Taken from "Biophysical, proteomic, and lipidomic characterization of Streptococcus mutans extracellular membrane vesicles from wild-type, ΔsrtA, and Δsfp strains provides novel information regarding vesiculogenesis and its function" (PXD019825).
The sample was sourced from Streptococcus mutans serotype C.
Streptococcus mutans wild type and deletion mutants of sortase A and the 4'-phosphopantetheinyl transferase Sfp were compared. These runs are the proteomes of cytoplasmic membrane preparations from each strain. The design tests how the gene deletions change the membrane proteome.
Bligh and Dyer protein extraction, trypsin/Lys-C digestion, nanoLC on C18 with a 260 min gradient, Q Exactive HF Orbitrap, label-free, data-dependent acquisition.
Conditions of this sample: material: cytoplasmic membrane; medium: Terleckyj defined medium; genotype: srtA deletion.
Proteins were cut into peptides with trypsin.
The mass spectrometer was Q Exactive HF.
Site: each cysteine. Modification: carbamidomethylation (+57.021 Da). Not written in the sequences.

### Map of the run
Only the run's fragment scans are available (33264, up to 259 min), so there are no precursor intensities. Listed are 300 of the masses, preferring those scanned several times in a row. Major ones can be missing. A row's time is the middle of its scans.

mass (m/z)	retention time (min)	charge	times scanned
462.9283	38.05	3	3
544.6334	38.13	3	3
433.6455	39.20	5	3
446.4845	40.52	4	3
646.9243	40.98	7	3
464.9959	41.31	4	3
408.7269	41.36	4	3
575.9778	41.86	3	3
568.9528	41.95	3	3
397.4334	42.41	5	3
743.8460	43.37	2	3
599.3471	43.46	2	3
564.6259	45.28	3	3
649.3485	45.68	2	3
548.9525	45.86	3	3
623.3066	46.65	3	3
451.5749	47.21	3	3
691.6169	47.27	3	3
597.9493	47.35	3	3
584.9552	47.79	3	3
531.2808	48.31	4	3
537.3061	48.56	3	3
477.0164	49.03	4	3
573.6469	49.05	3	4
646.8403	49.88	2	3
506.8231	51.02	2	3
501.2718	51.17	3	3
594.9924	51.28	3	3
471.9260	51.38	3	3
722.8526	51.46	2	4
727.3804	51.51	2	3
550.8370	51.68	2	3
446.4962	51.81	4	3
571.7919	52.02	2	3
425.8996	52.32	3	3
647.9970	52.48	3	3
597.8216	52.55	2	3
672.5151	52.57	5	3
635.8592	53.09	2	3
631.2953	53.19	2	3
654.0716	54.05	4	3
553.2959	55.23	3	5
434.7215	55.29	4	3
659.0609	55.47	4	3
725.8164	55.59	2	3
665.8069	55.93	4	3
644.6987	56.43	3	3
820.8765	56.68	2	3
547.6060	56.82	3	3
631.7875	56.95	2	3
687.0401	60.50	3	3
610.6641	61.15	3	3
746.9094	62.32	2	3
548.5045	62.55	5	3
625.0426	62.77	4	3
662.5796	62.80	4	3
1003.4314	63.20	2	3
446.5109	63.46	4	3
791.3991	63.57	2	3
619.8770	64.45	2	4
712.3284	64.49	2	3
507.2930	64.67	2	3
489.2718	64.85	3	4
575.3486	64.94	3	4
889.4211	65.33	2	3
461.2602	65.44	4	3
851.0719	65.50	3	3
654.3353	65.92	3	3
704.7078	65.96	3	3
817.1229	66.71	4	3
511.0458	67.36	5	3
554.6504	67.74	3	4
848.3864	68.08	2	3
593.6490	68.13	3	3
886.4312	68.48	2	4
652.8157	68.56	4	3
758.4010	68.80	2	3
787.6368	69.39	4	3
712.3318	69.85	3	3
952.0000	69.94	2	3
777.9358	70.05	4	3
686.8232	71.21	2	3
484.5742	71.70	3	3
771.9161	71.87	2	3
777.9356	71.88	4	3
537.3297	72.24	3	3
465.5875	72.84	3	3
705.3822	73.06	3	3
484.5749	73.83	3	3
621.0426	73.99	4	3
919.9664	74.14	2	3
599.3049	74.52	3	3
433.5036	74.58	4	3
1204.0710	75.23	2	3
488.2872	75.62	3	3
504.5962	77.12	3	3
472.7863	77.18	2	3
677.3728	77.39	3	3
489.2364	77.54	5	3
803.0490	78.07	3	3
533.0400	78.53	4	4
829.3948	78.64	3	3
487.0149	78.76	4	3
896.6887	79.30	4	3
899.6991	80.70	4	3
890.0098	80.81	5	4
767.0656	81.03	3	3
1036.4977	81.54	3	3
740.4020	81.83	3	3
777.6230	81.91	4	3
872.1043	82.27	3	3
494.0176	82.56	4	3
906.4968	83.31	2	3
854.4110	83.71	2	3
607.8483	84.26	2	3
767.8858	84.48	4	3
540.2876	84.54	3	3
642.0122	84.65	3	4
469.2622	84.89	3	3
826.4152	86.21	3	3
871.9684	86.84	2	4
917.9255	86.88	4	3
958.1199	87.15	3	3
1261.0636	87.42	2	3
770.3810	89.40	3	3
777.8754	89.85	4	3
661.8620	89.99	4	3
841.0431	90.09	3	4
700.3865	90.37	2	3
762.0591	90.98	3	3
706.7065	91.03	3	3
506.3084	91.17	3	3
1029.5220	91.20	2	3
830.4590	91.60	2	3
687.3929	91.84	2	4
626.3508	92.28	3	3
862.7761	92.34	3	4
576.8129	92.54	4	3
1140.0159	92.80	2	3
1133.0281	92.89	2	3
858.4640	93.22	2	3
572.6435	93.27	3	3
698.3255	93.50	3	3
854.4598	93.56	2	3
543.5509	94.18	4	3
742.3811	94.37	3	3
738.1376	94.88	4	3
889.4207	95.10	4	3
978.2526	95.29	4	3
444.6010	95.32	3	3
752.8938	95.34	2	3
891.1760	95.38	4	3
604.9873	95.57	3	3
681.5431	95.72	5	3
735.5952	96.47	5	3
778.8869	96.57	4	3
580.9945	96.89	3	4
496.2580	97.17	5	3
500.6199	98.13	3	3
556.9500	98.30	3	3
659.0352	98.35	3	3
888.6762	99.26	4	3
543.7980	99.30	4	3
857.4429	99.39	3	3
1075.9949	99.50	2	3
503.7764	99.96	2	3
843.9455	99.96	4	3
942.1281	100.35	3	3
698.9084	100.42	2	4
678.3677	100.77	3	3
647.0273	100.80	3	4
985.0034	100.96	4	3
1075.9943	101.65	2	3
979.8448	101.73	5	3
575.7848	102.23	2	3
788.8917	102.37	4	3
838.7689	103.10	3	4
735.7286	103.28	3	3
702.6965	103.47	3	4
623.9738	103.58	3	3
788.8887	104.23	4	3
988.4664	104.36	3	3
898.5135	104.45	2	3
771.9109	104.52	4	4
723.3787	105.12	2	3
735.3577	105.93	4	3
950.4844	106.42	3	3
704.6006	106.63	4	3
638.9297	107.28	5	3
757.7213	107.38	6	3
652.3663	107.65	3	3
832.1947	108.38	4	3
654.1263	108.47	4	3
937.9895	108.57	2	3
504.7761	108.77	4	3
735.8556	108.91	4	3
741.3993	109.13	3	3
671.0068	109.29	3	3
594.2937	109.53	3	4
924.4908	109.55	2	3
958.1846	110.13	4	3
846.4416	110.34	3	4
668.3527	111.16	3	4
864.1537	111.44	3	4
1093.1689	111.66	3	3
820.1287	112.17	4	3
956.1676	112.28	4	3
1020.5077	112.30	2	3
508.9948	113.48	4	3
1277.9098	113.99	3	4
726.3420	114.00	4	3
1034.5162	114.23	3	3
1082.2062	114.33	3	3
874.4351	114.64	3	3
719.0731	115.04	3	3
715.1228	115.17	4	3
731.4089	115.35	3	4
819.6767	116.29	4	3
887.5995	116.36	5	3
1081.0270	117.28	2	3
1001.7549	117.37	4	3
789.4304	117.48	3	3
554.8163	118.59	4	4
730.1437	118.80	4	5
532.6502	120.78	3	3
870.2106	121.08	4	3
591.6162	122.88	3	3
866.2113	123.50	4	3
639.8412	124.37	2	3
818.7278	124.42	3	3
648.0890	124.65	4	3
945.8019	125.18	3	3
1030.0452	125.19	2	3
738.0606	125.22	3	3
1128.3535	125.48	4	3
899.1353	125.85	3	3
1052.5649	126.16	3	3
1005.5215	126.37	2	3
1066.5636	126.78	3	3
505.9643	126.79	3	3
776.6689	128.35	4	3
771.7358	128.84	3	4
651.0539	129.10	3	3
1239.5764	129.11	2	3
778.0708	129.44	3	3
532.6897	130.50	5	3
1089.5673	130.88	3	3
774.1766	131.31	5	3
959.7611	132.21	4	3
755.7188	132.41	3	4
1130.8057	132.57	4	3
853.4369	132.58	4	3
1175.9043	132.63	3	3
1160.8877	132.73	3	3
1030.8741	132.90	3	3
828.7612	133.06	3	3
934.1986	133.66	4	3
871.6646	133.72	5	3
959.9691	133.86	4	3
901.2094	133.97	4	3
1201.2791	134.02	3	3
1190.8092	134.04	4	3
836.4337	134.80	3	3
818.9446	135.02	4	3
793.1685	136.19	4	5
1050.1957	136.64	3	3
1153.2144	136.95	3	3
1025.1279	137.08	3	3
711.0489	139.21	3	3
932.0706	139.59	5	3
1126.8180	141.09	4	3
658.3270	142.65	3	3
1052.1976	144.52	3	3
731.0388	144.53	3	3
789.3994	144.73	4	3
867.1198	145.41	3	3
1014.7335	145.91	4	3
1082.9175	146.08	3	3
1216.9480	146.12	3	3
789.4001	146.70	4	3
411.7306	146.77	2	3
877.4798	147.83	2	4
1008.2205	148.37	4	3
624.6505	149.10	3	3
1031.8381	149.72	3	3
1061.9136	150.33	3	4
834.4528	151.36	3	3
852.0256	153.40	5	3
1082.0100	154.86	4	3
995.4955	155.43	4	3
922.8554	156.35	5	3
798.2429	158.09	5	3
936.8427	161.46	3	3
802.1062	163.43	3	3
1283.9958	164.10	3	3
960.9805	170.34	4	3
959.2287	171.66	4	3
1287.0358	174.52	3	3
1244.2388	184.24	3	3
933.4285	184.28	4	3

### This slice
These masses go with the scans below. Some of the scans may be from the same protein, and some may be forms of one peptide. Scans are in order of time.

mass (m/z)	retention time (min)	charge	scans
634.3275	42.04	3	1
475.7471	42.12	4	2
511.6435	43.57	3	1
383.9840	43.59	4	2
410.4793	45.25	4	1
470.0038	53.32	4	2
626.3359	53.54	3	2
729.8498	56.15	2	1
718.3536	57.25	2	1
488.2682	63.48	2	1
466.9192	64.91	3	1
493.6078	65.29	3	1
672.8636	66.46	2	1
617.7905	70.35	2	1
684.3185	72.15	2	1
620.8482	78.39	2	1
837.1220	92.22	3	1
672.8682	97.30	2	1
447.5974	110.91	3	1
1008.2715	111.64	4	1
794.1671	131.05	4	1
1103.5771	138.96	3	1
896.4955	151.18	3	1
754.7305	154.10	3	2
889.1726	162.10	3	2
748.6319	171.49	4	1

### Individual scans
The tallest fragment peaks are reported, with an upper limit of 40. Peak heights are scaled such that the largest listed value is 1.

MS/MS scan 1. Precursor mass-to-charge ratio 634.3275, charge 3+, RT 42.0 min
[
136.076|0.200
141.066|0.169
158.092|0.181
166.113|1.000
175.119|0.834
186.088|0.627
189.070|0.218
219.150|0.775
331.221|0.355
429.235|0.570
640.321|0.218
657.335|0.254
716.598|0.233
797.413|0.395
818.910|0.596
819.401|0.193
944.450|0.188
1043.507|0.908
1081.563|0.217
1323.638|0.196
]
Candidate: VFGIERPEDVTPNDRR at M+1
ID confidence: probable, 85%
Labelled peaks: [(175.119, "y1+"), (331.221, "y2+"), (166.113, "y2++"), (657.335, "y5+"), (429.235, "y7++"), (1043.507, "b9+"), (158.092, "y1-NH3+"), (640.321, "y5-NH3+"), (818.910, "y14-NH3++"), (1323.638, "b12-NH3+"), (219.150, "a2+")]

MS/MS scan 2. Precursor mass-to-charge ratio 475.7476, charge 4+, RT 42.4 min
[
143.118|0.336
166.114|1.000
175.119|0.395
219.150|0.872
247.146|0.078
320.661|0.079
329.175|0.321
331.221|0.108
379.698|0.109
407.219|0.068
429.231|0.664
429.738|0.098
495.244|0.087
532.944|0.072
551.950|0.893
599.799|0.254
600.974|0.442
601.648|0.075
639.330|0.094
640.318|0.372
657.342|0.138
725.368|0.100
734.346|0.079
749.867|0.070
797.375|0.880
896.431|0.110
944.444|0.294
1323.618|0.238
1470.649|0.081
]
Candidate: VFGIERPEDVTPNDRR
ID confidence: secure, 99%
Labelled peaks: [(175.119, "y1+"), (331.221, "y2+"), (166.114, "y2++"), (657.342, "y5+"), (329.175, "y5++"), (379.698, "y6++"), (429.231, "y7++"), (599.799, "y10++"), (495.244, "y12+++"), (532.944, "y13+++"), (551.950, "y14+++"), (600.974, "y15+++"), (247.146, "b2+"), (639.330, "y5-H2O+"), (640.318, "y5-NH3+"), (320.661, "y5-NH3++"), (219.150, "a2+")]

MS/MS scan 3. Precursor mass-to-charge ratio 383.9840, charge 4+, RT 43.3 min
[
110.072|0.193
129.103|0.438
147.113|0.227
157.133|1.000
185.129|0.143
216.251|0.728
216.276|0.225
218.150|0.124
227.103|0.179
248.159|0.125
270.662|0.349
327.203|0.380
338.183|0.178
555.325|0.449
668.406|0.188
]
Candidate: AIPEKNVLLSHLAK
ID confidence: probable, 90%
Labelled peaks: [(147.113, "y1+"), (218.150, "y2+"), (555.325, "y5+"), (668.406, "y6+"), (185.129, "b2+"), (129.103, "y1-H2O+"), (157.133, "a2+"), (227.103, "int. PE"), (327.203, "int. NVL"), (338.183, "int. LSH"), (110.072, "imm(H)")]

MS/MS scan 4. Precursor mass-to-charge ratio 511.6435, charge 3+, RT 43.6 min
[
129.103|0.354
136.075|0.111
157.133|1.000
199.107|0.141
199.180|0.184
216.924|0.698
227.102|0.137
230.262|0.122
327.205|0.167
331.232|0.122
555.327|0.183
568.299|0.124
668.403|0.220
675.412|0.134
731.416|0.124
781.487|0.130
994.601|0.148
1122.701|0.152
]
Candidate: AIPEKNVLLSHLAK
ID confidence: probable, 90%
Labelled peaks: [(331.232, "y3+"), (555.327, "y5+"), (668.403, "y6+"), (781.487, "y7+"), (994.601, "y9+"), (1122.701, "y10+"), (129.103, "y1-H2O+"), (157.133, "a2+"), (199.107, "int. PE-CO"), (227.102, "int. PE")]

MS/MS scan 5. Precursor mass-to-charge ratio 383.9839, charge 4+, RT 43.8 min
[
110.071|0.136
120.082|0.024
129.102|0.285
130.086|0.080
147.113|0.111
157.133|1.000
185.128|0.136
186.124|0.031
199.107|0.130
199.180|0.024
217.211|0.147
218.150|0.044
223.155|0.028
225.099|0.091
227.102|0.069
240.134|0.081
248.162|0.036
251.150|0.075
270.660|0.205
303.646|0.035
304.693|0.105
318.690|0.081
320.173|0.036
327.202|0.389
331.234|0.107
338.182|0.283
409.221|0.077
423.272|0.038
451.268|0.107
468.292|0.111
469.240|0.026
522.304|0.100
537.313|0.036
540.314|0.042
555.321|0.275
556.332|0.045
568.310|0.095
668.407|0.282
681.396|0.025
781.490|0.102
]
The same precursor as scan 3. Recurring here: scan 3's b2+, y1+, y2+, y5+ and y6+.
Candidate: AIPEKNVLLSHLAK
ID confidence: secure, 99%
Labelled peaks: [(147.113, "y1+"), (218.150, "y2+"), (331.234, "y3+"), (468.292, "y4+"), (555.321, "y5+"), (668.407, "y6+"), (781.490, "y7+"), (185.128, "b2+"), (129.102, "y1-H2O+"), (130.086, "y1-NH3+"), (451.268, "y4-NH3+"), (537.313, "y5-H2O+"), (157.133, "a2+"), (199.107, "int. PE-CO"), (223.155, "int. HL-CO"), (225.099, "int. SH"), (227.102, "int. PE"), (251.150, "int. HL"), (320.173, "int. LSH-H2O"), (327.202, "int. NVL"), (338.182, "int. LSH"), (409.221, "int. SHLA"), (469.240, "int. PEKN"), (568.310, "int. PEKNV"), (681.396, "int. PEKNVL"), (110.071, "imm(H)")]

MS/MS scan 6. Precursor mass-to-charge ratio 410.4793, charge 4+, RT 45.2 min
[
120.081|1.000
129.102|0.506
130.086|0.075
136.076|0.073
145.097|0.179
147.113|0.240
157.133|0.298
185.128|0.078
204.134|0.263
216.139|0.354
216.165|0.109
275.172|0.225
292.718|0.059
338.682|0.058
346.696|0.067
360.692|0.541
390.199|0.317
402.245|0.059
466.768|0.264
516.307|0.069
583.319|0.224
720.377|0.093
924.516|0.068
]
Candidate: RVEPTHVLVAFDAGK
ID confidence: secure, 99%
Labelled peaks: [(147.113, "y1+"), (204.134, "y2+"), (275.172, "y3+"), (390.199, "y4+"), (583.319, "b5+"), (720.377, "b6+"), (360.692, "b6++"), (466.768, "b8++"), (516.307, "b9++"), (129.102, "y1-H2O+"), (130.086, "y1-NH3+"), (120.081, "b2-NH3++")]

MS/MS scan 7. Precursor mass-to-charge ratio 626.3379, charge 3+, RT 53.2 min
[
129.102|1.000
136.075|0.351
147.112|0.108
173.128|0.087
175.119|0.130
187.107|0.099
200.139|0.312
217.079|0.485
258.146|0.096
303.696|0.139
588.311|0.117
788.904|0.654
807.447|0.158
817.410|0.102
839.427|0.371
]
Candidate: AKTPEEFREQLPYIR
ID confidence: uncertain, 60%
Labelled peaks: [(175.119, "y1+"), (788.904, "y12++"), (839.427, "y13++"), (200.139, "b2+"), (136.075, "imm(Y)")]

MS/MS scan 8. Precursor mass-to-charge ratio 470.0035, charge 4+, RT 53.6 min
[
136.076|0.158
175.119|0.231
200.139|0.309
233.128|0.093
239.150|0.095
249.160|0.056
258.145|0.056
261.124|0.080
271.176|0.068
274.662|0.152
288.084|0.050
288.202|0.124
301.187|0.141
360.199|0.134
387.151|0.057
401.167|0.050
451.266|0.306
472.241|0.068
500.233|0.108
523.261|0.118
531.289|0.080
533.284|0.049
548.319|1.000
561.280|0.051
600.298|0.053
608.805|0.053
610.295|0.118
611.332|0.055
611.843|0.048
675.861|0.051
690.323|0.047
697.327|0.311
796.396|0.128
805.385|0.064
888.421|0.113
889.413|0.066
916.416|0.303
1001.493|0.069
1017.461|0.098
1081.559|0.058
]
Candidate: AKTPEEFREQLPYIR
ID confidence: secure, 99%
Labelled peaks: [(175.119, "y1+"), (288.202, "y2+"), (451.266, "y3+"), (548.319, "y4+"), (274.662, "y4++"), (675.861, "y10++"), (200.139, "b2+"), (301.187, "b3+"), (608.805, "b10++"), (271.176, "y2-NH3+"), (531.289, "y4-NH3+"), (233.128, "int. PY-CO"), (261.124, "int. PY"), (561.280, "int. FREQ"), (136.076, "imm(Y)")]

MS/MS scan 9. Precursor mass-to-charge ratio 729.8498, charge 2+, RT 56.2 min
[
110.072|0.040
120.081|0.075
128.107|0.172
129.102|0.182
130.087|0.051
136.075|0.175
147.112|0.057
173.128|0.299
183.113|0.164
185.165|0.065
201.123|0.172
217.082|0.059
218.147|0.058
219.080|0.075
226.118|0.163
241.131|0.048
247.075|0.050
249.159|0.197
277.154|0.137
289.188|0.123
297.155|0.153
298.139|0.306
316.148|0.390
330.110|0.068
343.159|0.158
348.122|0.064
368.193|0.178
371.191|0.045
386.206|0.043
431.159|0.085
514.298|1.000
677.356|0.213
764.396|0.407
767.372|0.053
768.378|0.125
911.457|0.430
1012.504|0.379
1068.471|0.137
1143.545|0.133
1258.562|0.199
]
Candidate: VTDMTFSYPQAAK
ID confidence: secure, 99%
Labelled peaks: [(147.112, "y1+"), (218.147, "y2+"), (289.188, "y3+"), (514.298, "y5+"), (677.356, "y6+"), (764.396, "y7+"), (911.457, "y8+"), (1012.504, "y9+"), (1143.545, "y10+"), (1258.562, "y11+"), (201.123, "b2+"), (316.148, "b3+"), (129.102, "y1-H2O+"), (130.087, "y1-NH3+"), (183.113, "b2-H2O+"), (298.139, "b3-H2O+"), (173.128, "a2+"), (217.082, "int. TD"), (219.080, "int. DM-CO"), (226.118, "int. PQ"), (247.075, "int. DM"), (297.155, "int. PQA"), (330.110, "int. TDM-H2O"), (348.122, "int. TDM"), (368.193, "int. PQAA"), (120.081, "imm(F)"), (136.075, "imm(Y)")]

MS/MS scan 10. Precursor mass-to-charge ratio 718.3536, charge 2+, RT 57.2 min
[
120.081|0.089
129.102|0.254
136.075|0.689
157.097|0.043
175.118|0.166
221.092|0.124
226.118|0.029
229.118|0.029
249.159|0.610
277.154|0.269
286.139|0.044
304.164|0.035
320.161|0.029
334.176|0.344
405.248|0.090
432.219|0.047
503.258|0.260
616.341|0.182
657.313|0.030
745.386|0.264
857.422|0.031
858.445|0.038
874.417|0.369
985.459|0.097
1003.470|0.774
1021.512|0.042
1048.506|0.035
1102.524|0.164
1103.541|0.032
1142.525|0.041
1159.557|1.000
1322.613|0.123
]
Candidate: IYGVEEEIAQER
ID confidence: secure, 99%
Labelled peaks: [(175.118, "y1+"), (304.164, "y2+"), (432.219, "y3+"), (503.258, "y4+"), (616.341, "y5+"), (745.386, "y6+"), (874.417, "y7+"), (1003.470, "y8+"), (1102.524, "y9+"), (1159.557, "y10+"), (1322.613, "y11+"), (277.154, "b2+"), (334.176, "b3+"), (985.459, "y8-H2O+"), (1142.525, "y10-NH3+"), (249.159, "a2+"), (129.102, "int. GV-CO"), (157.097, "int. GV"), (221.092, "int. YG"), (229.118, "int. VE"), (286.139, "int. GVE"), (320.161, "int. YGV"), (136.075, "imm(Y)")]

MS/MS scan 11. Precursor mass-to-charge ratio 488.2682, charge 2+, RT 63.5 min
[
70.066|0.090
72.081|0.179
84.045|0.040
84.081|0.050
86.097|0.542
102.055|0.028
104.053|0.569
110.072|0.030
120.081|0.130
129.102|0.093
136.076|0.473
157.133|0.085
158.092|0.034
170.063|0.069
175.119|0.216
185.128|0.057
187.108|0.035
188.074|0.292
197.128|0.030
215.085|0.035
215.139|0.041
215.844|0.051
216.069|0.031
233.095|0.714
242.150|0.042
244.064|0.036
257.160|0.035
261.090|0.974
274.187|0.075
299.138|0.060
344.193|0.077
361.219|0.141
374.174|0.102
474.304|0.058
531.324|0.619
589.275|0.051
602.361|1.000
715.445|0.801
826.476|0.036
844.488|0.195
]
Candidate: MEIAGISVR
ID confidence: secure, 99%
Labelled peaks: [(175.119, "y1+"), (274.187, "y2+"), (361.219, "y3+"), (474.304, "y4+"), (531.324, "y5+"), (602.361, "y6+"), (715.445, "y7+"), (844.488, "y8+"), (261.090, "b2+"), (374.174, "b3+"), (158.092, "y1-NH3+"), (257.160, "y2-NH3+"), (344.193, "y3-NH3+"), (826.476, "y8-H2O+"), (233.095, "a2+"), (157.133, "int. IA-CO"), (185.128, "int. IA"), (187.108, "int. SV"), (242.150, "int. IAG"), (72.081, "imm(V)"), (84.045, "imm(E-H2O)"), (86.097, "imm(L/I)"), (102.055, "imm(E)"), (104.053, "imm(M)")]

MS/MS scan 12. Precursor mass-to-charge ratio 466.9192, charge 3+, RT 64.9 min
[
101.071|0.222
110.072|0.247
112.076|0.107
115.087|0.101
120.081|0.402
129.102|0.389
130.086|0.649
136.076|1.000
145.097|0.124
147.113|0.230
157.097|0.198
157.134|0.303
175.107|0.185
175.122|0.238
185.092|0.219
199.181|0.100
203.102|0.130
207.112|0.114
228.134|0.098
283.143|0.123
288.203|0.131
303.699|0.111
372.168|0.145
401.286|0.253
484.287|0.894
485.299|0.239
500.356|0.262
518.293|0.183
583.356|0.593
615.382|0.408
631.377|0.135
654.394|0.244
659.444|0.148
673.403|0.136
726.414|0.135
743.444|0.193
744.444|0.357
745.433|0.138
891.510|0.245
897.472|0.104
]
Candidate: TTAAYFAYHILK
ID confidence: probable, 90%
Labelled peaks: [(147.113, "y1+"), (673.403, "y5+"), (744.444, "y6+"), (891.510, "y7+"), (203.102, "b2+"), (129.102, "y1-H2O+"), (130.086, "y1-NH3+"), (185.092, "b2-H2O+"), (175.107, "a2+"), (372.168, "int. AYH"), (110.072, "imm(H)"), (120.081, "imm(F)"), (136.076, "imm(Y)")]

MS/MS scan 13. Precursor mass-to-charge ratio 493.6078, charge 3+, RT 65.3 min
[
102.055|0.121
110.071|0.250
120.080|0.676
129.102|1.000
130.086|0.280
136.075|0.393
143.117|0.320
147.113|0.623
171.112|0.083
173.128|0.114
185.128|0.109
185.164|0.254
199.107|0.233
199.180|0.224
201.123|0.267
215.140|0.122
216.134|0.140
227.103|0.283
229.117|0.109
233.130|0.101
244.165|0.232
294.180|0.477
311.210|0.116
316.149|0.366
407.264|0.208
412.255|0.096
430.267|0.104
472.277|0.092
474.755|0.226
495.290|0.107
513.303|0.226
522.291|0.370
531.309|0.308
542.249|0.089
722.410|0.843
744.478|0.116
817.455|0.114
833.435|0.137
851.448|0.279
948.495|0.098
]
Candidate: SKLTTPESLDLFK
ID confidence: secure, 99%
Labelled peaks: [(147.113, "y1+"), (294.180, "y2+"), (407.264, "y3+"), (522.291, "y4+"), (722.410, "y6+"), (851.448, "y7+"), (948.495, "y8+"), (474.755, "y8++"), (216.134, "b2+"), (430.267, "b4+"), (531.309, "b5+"), (129.102, "y1-H2O+"), (130.086, "y1-NH3+"), (833.435, "y7-H2O+"), (199.107, "b2-NH3+"), (311.210, "b3-H2O+"), (412.255, "b4-H2O+"), (513.303, "b5-H2O+"), (173.128, "int. SL-CO"), (201.123, "int. SL"), (215.140, "int. LT"), (227.103, "int. PE"), (229.117, "int. LD"), (316.149, "int. SLD"), (102.055, "imm(E)"), (120.080, "imm(F)")]

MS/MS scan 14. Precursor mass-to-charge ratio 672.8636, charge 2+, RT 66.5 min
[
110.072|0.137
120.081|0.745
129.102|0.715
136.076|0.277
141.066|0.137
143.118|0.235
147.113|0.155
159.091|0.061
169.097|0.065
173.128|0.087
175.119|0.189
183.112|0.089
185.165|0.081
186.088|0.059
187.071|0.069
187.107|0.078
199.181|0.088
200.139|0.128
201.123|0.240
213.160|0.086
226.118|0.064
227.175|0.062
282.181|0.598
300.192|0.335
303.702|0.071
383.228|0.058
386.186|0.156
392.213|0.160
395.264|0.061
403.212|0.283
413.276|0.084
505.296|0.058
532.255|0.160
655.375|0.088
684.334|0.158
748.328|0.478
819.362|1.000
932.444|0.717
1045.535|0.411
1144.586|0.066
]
Candidate: ISVLLASEEPMR
ID confidence: secure, 99%
Labelled peaks: [(175.119, "y1+"), (403.212, "y3+"), (532.255, "y4+"), (748.328, "y6+"), (819.362, "y7+"), (932.444, "y8+"), (1045.535, "y9+"), (201.123, "b2+"), (300.192, "b3+"), (413.276, "b4+"), (386.186, "y3-NH3+"), (183.112, "b2-H2O+"), (282.181, "b3-H2O+"), (395.264, "b4-H2O+"), (173.128, "a2+"), (169.097, "int. SV-H2O"), (185.165, "int. VL-CO"), (187.107, "int. SV"), (199.181, "int. LL-CO"), (213.160, "int. VL"), (227.175, "int. LL")]

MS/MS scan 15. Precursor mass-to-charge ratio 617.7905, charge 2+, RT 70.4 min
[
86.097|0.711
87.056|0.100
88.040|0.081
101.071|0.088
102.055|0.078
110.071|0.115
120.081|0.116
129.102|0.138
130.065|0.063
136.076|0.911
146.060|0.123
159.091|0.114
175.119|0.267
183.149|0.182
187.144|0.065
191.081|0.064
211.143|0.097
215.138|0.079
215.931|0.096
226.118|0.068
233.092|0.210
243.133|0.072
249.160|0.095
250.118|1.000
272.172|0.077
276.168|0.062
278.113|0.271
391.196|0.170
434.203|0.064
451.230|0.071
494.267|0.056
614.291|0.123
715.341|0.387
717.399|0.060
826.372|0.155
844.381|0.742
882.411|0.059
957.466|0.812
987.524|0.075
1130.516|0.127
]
Candidate: NYIETYFER
ID confidence: secure, 99%
Labelled peaks: [(175.119, "y1+"), (451.230, "y3+"), (614.291, "y4+"), (715.341, "y5+"), (844.381, "y6+"), (957.466, "y7+"), (278.113, "b2+"), (391.196, "b3+"), (434.203, "y3-NH3+"), (826.372, "y6-H2O+"), (87.056, "a1+"), (250.118, "a2+"), (215.138, "int. IE-CO"), (243.133, "int. IE"), (86.097, "imm(L/I)"), (102.055, "imm(E)"), (120.081, "imm(F)"), (136.076, "imm(Y)")]

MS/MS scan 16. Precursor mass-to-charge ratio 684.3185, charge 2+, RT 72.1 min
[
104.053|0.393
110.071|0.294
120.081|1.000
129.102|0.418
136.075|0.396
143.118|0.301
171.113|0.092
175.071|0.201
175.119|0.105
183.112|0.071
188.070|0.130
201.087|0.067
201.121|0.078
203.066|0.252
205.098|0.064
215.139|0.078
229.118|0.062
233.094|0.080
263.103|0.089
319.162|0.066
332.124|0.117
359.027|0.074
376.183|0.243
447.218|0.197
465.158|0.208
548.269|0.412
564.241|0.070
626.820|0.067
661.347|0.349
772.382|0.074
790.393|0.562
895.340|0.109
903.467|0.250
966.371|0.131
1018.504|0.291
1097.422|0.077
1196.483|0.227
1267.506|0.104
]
Candidate: DSFDIELTAGGDK
ID confidence: secure, 99%
Labelled peaks: [(319.162, "y3+"), (376.183, "y4+"), (447.218, "y5+"), (548.269, "y6+"), (661.347, "y7+"), (790.393, "y8+"), (903.467, "y9+"), (1018.504, "y10+"), (203.066, "b2+"), (465.158, "b4+"), (129.102, "y1-H2O+"), (772.382, "y8-H2O+"), (332.124, "b3-H2O+"), (175.071, "a2+"), (201.121, "int. DI-CO"), (215.139, "int. LT"), (229.118, "int. DI"), (263.103, "int. FD"), (120.081, "imm(F)")]

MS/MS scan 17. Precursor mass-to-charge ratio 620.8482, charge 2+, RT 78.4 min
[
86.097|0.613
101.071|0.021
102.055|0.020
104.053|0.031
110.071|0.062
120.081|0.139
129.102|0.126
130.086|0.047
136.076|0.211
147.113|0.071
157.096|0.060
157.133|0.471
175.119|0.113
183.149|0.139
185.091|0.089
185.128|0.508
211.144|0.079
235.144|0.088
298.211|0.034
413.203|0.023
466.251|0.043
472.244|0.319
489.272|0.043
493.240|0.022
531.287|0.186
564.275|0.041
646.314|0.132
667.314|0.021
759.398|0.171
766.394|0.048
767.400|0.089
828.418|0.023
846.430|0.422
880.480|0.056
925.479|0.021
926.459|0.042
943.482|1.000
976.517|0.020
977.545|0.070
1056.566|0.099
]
Candidate: AILPSLDNLER
ID confidence: secure, 99%
Labelled peaks: [(175.119, "y1+"), (531.287, "y4+"), (646.314, "y5+"), (759.398, "y6+"), (846.430, "y7+"), (943.482, "y8+"), (472.244, "y8++"), (1056.566, "y9+"), (185.128, "b2+"), (298.211, "b3+"), (828.418, "y7-H2O+"), (925.479, "y8-H2O+"), (926.459, "y8-NH3+"), (157.133, "a2+"), (157.096, "int. PS-CO"), (183.149, "int. LP-CO"), (185.091, "int. PS"), (211.144, "int. LP"), (413.203, "int. PSLD"), (86.097, "imm(L/I)"), (102.055, "imm(E)")]

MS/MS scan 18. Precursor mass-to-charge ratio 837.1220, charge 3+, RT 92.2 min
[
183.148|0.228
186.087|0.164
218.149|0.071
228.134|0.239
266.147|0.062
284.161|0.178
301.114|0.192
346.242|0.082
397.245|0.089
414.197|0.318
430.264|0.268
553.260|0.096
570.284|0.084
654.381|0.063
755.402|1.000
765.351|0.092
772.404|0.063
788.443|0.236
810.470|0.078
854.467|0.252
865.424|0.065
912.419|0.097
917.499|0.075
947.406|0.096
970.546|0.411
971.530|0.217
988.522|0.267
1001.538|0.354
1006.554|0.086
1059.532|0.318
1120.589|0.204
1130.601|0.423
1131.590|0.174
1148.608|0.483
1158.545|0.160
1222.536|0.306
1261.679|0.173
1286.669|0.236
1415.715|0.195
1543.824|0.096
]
Candidate: GLVDNAPSVLKEGVAAAEAEELKAK
ID confidence: probable, 90%
Labelled peaks: [(218.149, "y2+"), (346.242, "y3+"), (788.443, "y7+"), (917.499, "y8+"), (988.522, "y9+"), (1130.601, "y11+"), (1286.669, "y13+"), (1415.715, "y14+"), (1543.824, "y15+"), (772.404, "y15++"), (970.546, "y19++"), (1120.589, "y22++"), (570.284, "b6+"), (553.260, "b6-NH3+"), (266.147, "int. PSV-H2O"), (284.161, "int. PSV"), (301.114, "int. DNA"), (397.245, "int. PSVL"), (654.381, "int. PSVLKE")]
Probably mixed in: INADIFFVPNNPVSK (2+, m/z 837.95): b2+ 228.134, b4+ 414.197, y4+ 430.264, y7+ 755.402, y8+ 854.467, y9+ 1001.538, y10+ 1148.608, y11+ 1261.679

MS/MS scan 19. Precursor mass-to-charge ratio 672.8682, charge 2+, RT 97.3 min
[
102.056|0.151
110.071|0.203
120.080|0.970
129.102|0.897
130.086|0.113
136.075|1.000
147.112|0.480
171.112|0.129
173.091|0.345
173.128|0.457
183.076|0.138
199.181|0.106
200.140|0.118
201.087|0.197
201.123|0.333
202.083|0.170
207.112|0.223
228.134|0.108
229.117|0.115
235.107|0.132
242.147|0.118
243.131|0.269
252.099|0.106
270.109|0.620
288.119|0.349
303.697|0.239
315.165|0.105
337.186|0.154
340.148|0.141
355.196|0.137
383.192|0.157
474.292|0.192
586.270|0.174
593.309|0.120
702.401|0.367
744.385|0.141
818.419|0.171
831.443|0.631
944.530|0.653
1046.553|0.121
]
Candidate: EASILELN[+0.9840]DLVK
ID confidence: secure, 98%
Labelled peaks: [(147.112, "y1+"), (474.292, "y4+"), (702.401, "y6+"), (831.443, "y7+"), (944.530, "y8+"), (201.087, "b2+"), (288.119, "b3+"), (129.102, "y1-H2O+"), (130.086, "y1-NH3+"), (183.076, "b2-H2O+"), (270.109, "b3-H2O+"), (383.192, "b4-H2O+"), (102.056, "a1+"), (173.091, "a2+")]

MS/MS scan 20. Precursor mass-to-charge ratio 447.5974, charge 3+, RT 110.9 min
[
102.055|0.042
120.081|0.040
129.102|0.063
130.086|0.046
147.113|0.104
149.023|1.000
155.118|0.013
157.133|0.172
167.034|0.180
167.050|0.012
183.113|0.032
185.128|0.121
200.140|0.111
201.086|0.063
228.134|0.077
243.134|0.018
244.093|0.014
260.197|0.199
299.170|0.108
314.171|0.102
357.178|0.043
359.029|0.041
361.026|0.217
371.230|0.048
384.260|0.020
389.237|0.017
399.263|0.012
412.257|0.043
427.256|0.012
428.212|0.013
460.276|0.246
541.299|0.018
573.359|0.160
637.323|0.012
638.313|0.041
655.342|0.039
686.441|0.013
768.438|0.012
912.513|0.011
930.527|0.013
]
Candidate: ALNIENIIAEIK
ID confidence: secure, 99%
Labelled peaks: [(147.113, "y1+"), (260.197, "y2+"), (389.237, "y3+"), (460.276, "y4+"), (573.359, "y5+"), (686.441, "y6+"), (185.128, "b2+"), (299.170, "b3+"), (412.257, "b4+"), (541.299, "b5+"), (655.342, "b6+"), (129.102, "y1-H2O+"), (130.086, "y1-NH3+"), (371.230, "y3-H2O+"), (912.513, "y8-NH3+"), (637.323, "b6-H2O+"), (638.313, "b6-NH3+"), (157.133, "a2+"), (384.260, "a4+"), (314.171, "int. IAE"), (357.178, "int. NIE"), (427.256, "int. IIAE"), (102.055, "imm(E)")]

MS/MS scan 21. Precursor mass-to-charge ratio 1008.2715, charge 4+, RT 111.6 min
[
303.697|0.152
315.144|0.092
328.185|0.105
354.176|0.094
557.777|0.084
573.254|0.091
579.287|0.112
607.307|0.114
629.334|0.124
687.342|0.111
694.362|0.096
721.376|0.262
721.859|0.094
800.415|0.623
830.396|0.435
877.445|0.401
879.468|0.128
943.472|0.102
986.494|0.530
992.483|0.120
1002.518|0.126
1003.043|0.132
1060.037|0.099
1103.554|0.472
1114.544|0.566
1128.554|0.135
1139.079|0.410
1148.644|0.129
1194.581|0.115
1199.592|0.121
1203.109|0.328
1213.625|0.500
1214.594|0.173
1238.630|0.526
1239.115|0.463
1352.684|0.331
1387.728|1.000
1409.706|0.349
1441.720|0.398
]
Candidate: KVSDEQLWQVLDIAQASDFVNQKPGKLDAQVEAFGR
ID confidence: secure, 99%
Labelled peaks: [(579.287, "y5+"), (877.445, "y8+"), (992.483, "y9+"), (1387.728, "y13+"), (694.362, "y13++"), (879.468, "y16++"), (1002.518, "y18++"), (1060.037, "y19++"), (1103.554, "y20++"), (1139.079, "y21++"), (1203.109, "y22++"), (1238.630, "y23++"), (1352.684, "y25++"), (687.342, "b6+"), (800.415, "b7+"), (986.494, "b8+"), (1114.544, "b9+"), (557.777, "b9++"), (1213.625, "b10+"), (607.307, "b10++"), (1441.720, "b12+"), (721.376, "b12++"), (1194.581, "y22-NH3++"), (1128.554, "b20-NH3++"), (315.144, "int. WQ"), (328.185, "int. VLD")]

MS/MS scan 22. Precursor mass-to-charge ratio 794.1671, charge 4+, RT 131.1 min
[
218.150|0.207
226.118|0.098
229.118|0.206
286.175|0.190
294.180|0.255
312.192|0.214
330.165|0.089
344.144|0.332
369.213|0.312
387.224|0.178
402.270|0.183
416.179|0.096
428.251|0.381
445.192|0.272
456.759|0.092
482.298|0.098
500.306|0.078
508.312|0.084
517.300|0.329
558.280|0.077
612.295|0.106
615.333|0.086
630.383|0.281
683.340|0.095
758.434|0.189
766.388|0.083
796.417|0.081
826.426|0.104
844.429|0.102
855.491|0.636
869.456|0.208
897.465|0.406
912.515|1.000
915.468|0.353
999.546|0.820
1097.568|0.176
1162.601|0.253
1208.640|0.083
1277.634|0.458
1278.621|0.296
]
Candidate: TLATIDTQAPITITLDDIDYSGPQLDALAK
ID confidence: secure, 99%
Labelled peaks: [(218.150, "y2+"), (402.270, "y4+"), (517.300, "y5+"), (630.383, "y6+"), (758.434, "y7+"), (855.491, "y8+"), (428.251, "y8++"), (912.515, "y9+"), (456.759, "y9++"), (999.546, "y10+"), (1162.601, "y11+"), (1277.634, "y12+"), (286.175, "b3+"), (387.224, "b4+"), (500.306, "b5+"), (615.333, "b6+"), (844.429, "b8+"), (915.468, "b9+"), (369.213, "b4-H2O+"), (482.298, "b5-H2O+"), (826.426, "b8-H2O+"), (897.465, "b9-H2O+"), (1208.640, "b12-H2O+"), (226.118, "int. PQ"), (229.118, "int. ID"), (294.180, "int. PIT-H2O"), (312.192, "int. PIT"), (330.165, "int. TID"), (344.144, "int. LDD"), (416.179, "int. DTQA"), (445.192, "int. TLDD")]

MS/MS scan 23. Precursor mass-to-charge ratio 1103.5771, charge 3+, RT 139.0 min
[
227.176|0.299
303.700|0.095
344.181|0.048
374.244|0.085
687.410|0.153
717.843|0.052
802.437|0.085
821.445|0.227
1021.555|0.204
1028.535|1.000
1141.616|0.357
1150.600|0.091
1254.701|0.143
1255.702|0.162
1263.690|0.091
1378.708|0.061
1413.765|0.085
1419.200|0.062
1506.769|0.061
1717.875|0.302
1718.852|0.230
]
Candidate: LIFVGTLEELKANYPNQDLESIYLELAGR
ID confidence: probable, 90%
Labelled peaks: [(821.445, "y7+"), (1021.555, "y9+"), (1150.600, "y10+"), (1263.690, "y11+"), (1378.708, "y12+"), (1506.769, "y13+"), (1717.875, "y15+"), (227.176, "b2+"), (374.244, "b3+"), (344.181, "int. TLE")]

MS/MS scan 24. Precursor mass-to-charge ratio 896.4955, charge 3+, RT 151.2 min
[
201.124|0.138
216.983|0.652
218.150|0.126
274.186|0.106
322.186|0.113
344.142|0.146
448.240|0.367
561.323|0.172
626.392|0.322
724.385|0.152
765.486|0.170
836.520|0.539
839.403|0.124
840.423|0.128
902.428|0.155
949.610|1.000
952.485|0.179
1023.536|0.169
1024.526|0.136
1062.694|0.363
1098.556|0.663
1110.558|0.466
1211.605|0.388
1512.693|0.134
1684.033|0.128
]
Candidate: ALLKEAPLLILDDATSALDYLTEAK
ID confidence: secure, 99%
Labelled peaks: [(218.150, "y2+"), (448.240, "y4+"), (561.323, "y5+"), (724.385, "y6+"), (839.403, "y7+"), (952.485, "y8+"), (1023.536, "y9+"), (1110.558, "y10+"), (1211.605, "y11+"), (1512.693, "y14+"), (626.392, "b6+"), (836.520, "b8+"), (949.610, "b9+"), (1062.694, "b10+"), (201.124, "y2-NH3+"), (344.142, "int. LDD")]

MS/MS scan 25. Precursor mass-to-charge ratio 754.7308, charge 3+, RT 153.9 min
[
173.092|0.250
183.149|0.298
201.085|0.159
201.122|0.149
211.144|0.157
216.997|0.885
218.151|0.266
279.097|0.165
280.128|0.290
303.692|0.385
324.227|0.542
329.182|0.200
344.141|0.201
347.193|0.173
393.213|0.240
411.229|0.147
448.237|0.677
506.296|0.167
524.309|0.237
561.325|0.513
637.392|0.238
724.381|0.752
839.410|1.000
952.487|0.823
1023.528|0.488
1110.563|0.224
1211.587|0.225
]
Compared with scan 24, this peptide measures about 425.29 Da lighter. The peaks in common include that scan's y2+, y4+, y5+, y6+, y7+, y8+, y9+ and y10+. Shifted by that mass: scan 24's b8+ to 411.229 (b4+ here), b9+ to 524.309 (b5+ here), b10+ to 637.392 (b6+ here).
Candidate: EAPLLILDDATSALDYLTEAK
ID confidence: secure, 99%
Labelled peaks: [(218.151, "y2+"), (347.193, "y3+"), (448.237, "y4+"), (561.325, "y5+"), (724.381, "y6+"), (839.410, "y7+"), (952.487, "y8+"), (1023.528, "y9+"), (1110.563, "y10+"), (201.085, "b2+"), (411.229, "b4+"), (524.309, "b5+"), (637.392, "b6+"), (201.122, "y2-NH3+"), (329.182, "y3-H2O+"), (280.128, "b3-H2O+"), (393.213, "b4-H2O+"), (506.296, "b5-H2O+"), (173.092, "a2+"), (183.149, "int. PL-CO"), (211.144, "int. PL"), (279.097, "int. DY"), (324.227, "int. PLL"), (344.141, "int. LDD")]

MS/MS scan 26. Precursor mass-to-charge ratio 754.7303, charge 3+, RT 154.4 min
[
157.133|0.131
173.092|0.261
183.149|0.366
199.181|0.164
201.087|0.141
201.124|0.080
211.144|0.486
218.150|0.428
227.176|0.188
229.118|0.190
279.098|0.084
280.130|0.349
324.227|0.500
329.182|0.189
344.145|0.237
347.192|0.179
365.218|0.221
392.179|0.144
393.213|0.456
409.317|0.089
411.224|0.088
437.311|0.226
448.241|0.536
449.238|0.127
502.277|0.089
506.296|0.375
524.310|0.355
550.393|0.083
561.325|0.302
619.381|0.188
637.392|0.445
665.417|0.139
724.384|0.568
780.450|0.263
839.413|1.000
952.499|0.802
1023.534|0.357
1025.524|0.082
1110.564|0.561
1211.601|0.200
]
Same precursor as scan 25. Shared peaks include that scan's y3+, y4+, y5+, y6+, y7+, y8+, y9+ and y10+.
Candidate: EAPLLILDDATSALDYLTEAK
ID confidence: secure, 99%
Labelled peaks: [(218.150, "y2+"), (347.192, "y3+"), (448.241, "y4+"), (561.325, "y5+"), (724.384, "y6+"), (839.413, "y7+"), (952.499, "y8+"), (1023.534, "y9+"), (1110.564, "y10+"), (201.087, "b2+"), (411.224, "b4+"), (524.310, "b5+"), (637.392, "b6+"), (201.124, "y2-NH3+"), (329.182, "y3-H2O+"), (280.130, "b3-H2O+"), (393.213, "b4-H2O+"), (506.296, "b5-H2O+"), (619.381, "b6-H2O+"), (173.092, "a2+"), (183.149, "int. PL-CO"), (199.181, "int. LL-CO"), (211.144, "int. PL"), (227.176, "int. LL"), (229.118, "int. LD"), (279.098, "int. DY"), (324.227, "int. PLL"), (344.145, "int. LDD"), (392.179, "int. LDY"), (437.311, "int. PLLI"), (550.393, "int. PLLIL")]

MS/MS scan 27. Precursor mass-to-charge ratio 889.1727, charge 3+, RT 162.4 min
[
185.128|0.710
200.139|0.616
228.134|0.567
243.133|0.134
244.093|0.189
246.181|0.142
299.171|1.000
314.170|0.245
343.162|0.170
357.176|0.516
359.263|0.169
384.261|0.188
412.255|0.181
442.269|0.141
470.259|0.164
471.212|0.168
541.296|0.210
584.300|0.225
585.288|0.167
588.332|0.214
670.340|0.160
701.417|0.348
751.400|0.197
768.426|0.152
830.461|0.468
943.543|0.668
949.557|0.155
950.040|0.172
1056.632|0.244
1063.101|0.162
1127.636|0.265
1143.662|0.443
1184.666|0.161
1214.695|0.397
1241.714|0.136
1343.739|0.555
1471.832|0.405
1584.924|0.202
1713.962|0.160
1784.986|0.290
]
Against scan 20, the neutral mass is about 1324.73 Da heavier. The peaks in common include that scan's b2+, b3+, b4+ and b5+. Moved by the same mass: scan 20's y1+ to 1471.832 (y13+ here), y2+ to 1584.924 (y14+ here), y3+ to 1713.962 (y15+ here), y4+ to 1784.986 (y16+ here).
Candidate: ALNIENIIAEIKEASILELNDLVK
ID confidence: secure, 99%
Labelled peaks: [(246.181, "y2+"), (359.263, "y3+"), (588.332, "y5+"), (701.417, "y6+"), (830.461, "y7+"), (943.543, "y8+"), (1056.632, "y9+"), (1143.662, "y10+"), (1214.695, "y11+"), (1343.739, "y12+"), (1471.832, "y13+"), (1584.924, "y14+"), (1713.962, "y15+"), (1784.986, "y16+"), (1063.101, "y19++"), (1127.636, "y20++"), (185.128, "b2+"), (299.171, "b3+"), (412.255, "b4+"), (541.296, "b5+"), (768.426, "b7+"), (751.400, "b7-NH3+"), (384.261, "a4+"), (200.139, "int. LN-CO"), (228.134, "int. LN"), (243.133, "int. IE"), (244.093, "int. EN"), (314.170, "int. IAE"), (343.162, "int. LND"), (357.176, "int. NIE"), (442.269, "int. AEIK"), (470.259, "int. LNIE")]

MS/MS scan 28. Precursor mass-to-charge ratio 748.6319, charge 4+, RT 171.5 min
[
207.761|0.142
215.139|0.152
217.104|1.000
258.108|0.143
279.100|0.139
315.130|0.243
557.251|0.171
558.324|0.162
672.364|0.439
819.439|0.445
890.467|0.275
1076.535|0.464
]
Candidate: ANEIELQALTQEIYDLAGEAFNINSPK
ID confidence: probable, 90%
Labelled peaks: [(558.324, "y5+"), (672.364, "y6+"), (819.439, "y7+"), (890.467, "y8+"), (1076.535, "y10+"), (315.130, "b3+"), (557.251, "b5+"), (215.139, "int. LT"), (258.108, "int. QE")]

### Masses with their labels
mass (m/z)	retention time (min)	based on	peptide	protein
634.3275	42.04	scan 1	VFGIERPEDVTPNDRR at M+1	polI
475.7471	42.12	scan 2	VFGIERPEDVTPNDRR	polI
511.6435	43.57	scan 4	AIPEKNVLLSHLAK	polI
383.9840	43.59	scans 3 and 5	AIPEKNVLLSHLAK	polI
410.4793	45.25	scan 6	RVEPTHVLVAFDAGK	polI
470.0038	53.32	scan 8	AKTPEEFREQLPYIR	polI
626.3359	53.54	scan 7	AKTPEEFREQLPYIR (uncertain)	polI, if the peptide is right
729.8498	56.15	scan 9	VTDMTFSYPQAAK	ABC transporter ATP-binding protein (A0AAX1K4I5)
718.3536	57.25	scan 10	IYGVEEEIAQER	ABC transporter ATP-binding protein (A0AAX1K418)
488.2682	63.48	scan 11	MEIAGISVR	polI
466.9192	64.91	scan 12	TTAAYFAYHILK	murE
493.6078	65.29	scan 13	SKLTTPESLDLFK	murE
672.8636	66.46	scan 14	ISVLLASEEPMR	polI
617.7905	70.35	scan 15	NYIETYFER	polI
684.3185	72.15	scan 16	DSFDIELTAGGDK	rplL
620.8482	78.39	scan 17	AILPSLDNLER	grpE
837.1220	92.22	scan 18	GLVDNAPSVLKEGVAAAEAEELKAK	rplL
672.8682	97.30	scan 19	EASILELN[+0.9840]DLVK	rplL
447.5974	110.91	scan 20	ALNIENIIAEIK	rplL
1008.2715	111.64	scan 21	KVSDEQLWQVLDIAQASDFVNQKPGKLDAQVEAFGR	ABC transporter ATP-binding protein (A0AAX1K4I5)
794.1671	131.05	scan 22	TLATIDTQAPITITLDDIDYSGPQLDALAK	polI
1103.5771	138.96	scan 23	LIFVGTLEELKANYPNQDLESIYLELAGR	ABC transporter ATP-binding protein (A0AAX1K418)
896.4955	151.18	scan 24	ALLKEAPLLILDDATSALDYLTEAK	ABC transporter ATP-binding protein (A0AAX1K4I5)
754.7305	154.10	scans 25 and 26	EAPLLILDDATSALDYLTEAK	ABC transporter ATP-binding protein (A0AAX1K4I5)
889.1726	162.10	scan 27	ALNIENIIAEIKEASILELNDLVK	rplL
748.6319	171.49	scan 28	ANEIELQALTQEIYDLAGEAFNINSPK	polI

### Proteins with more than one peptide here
- Scans 1, 2, 3, 4, 5, 6, 8, 11, 14, 15, 22 and 28: 9 peptides of DNA polymerase I (polI, Q8DVZ5). These scans cover residues 54-68, 84-98, 249-278, 436-449, 451-462, 488-496, 506-532, 690-705 and 736-744 of its 878 residues. Scan 7 may belong here too.
- Scans 9, 21, 24, 25 and 26: 4 peptides of ABC transporter ATP-binding protein (IGS65_002850, A0AAX1K4I5). These scans cover residues 334-346, 434-469 and 484-508 of its 577 residues.
- Scans 10 and 23: 2 peptides of ABC transporter ATP-binding protein (IGS65_003035, A0AAX1K418). These scans cover residues 101-112 and 210-238 of its 248 residues.
- Scans 12 and 13: 2 peptides of UDP-N-acetylmuramoyl-L-alanyl-D-glutamate--L-lysine ligase (murE, Q8DST2). These scans cover residues 125-136 and 159-171 of its 483 residues.
- Scans 16, 18, 19, 20 and 27: 5 peptides of Large ribosomal subunit protein bL12 (rplL, Q8DUG9). These scans cover residues 2-25, 54-66 and 87-111 of its 122 residues.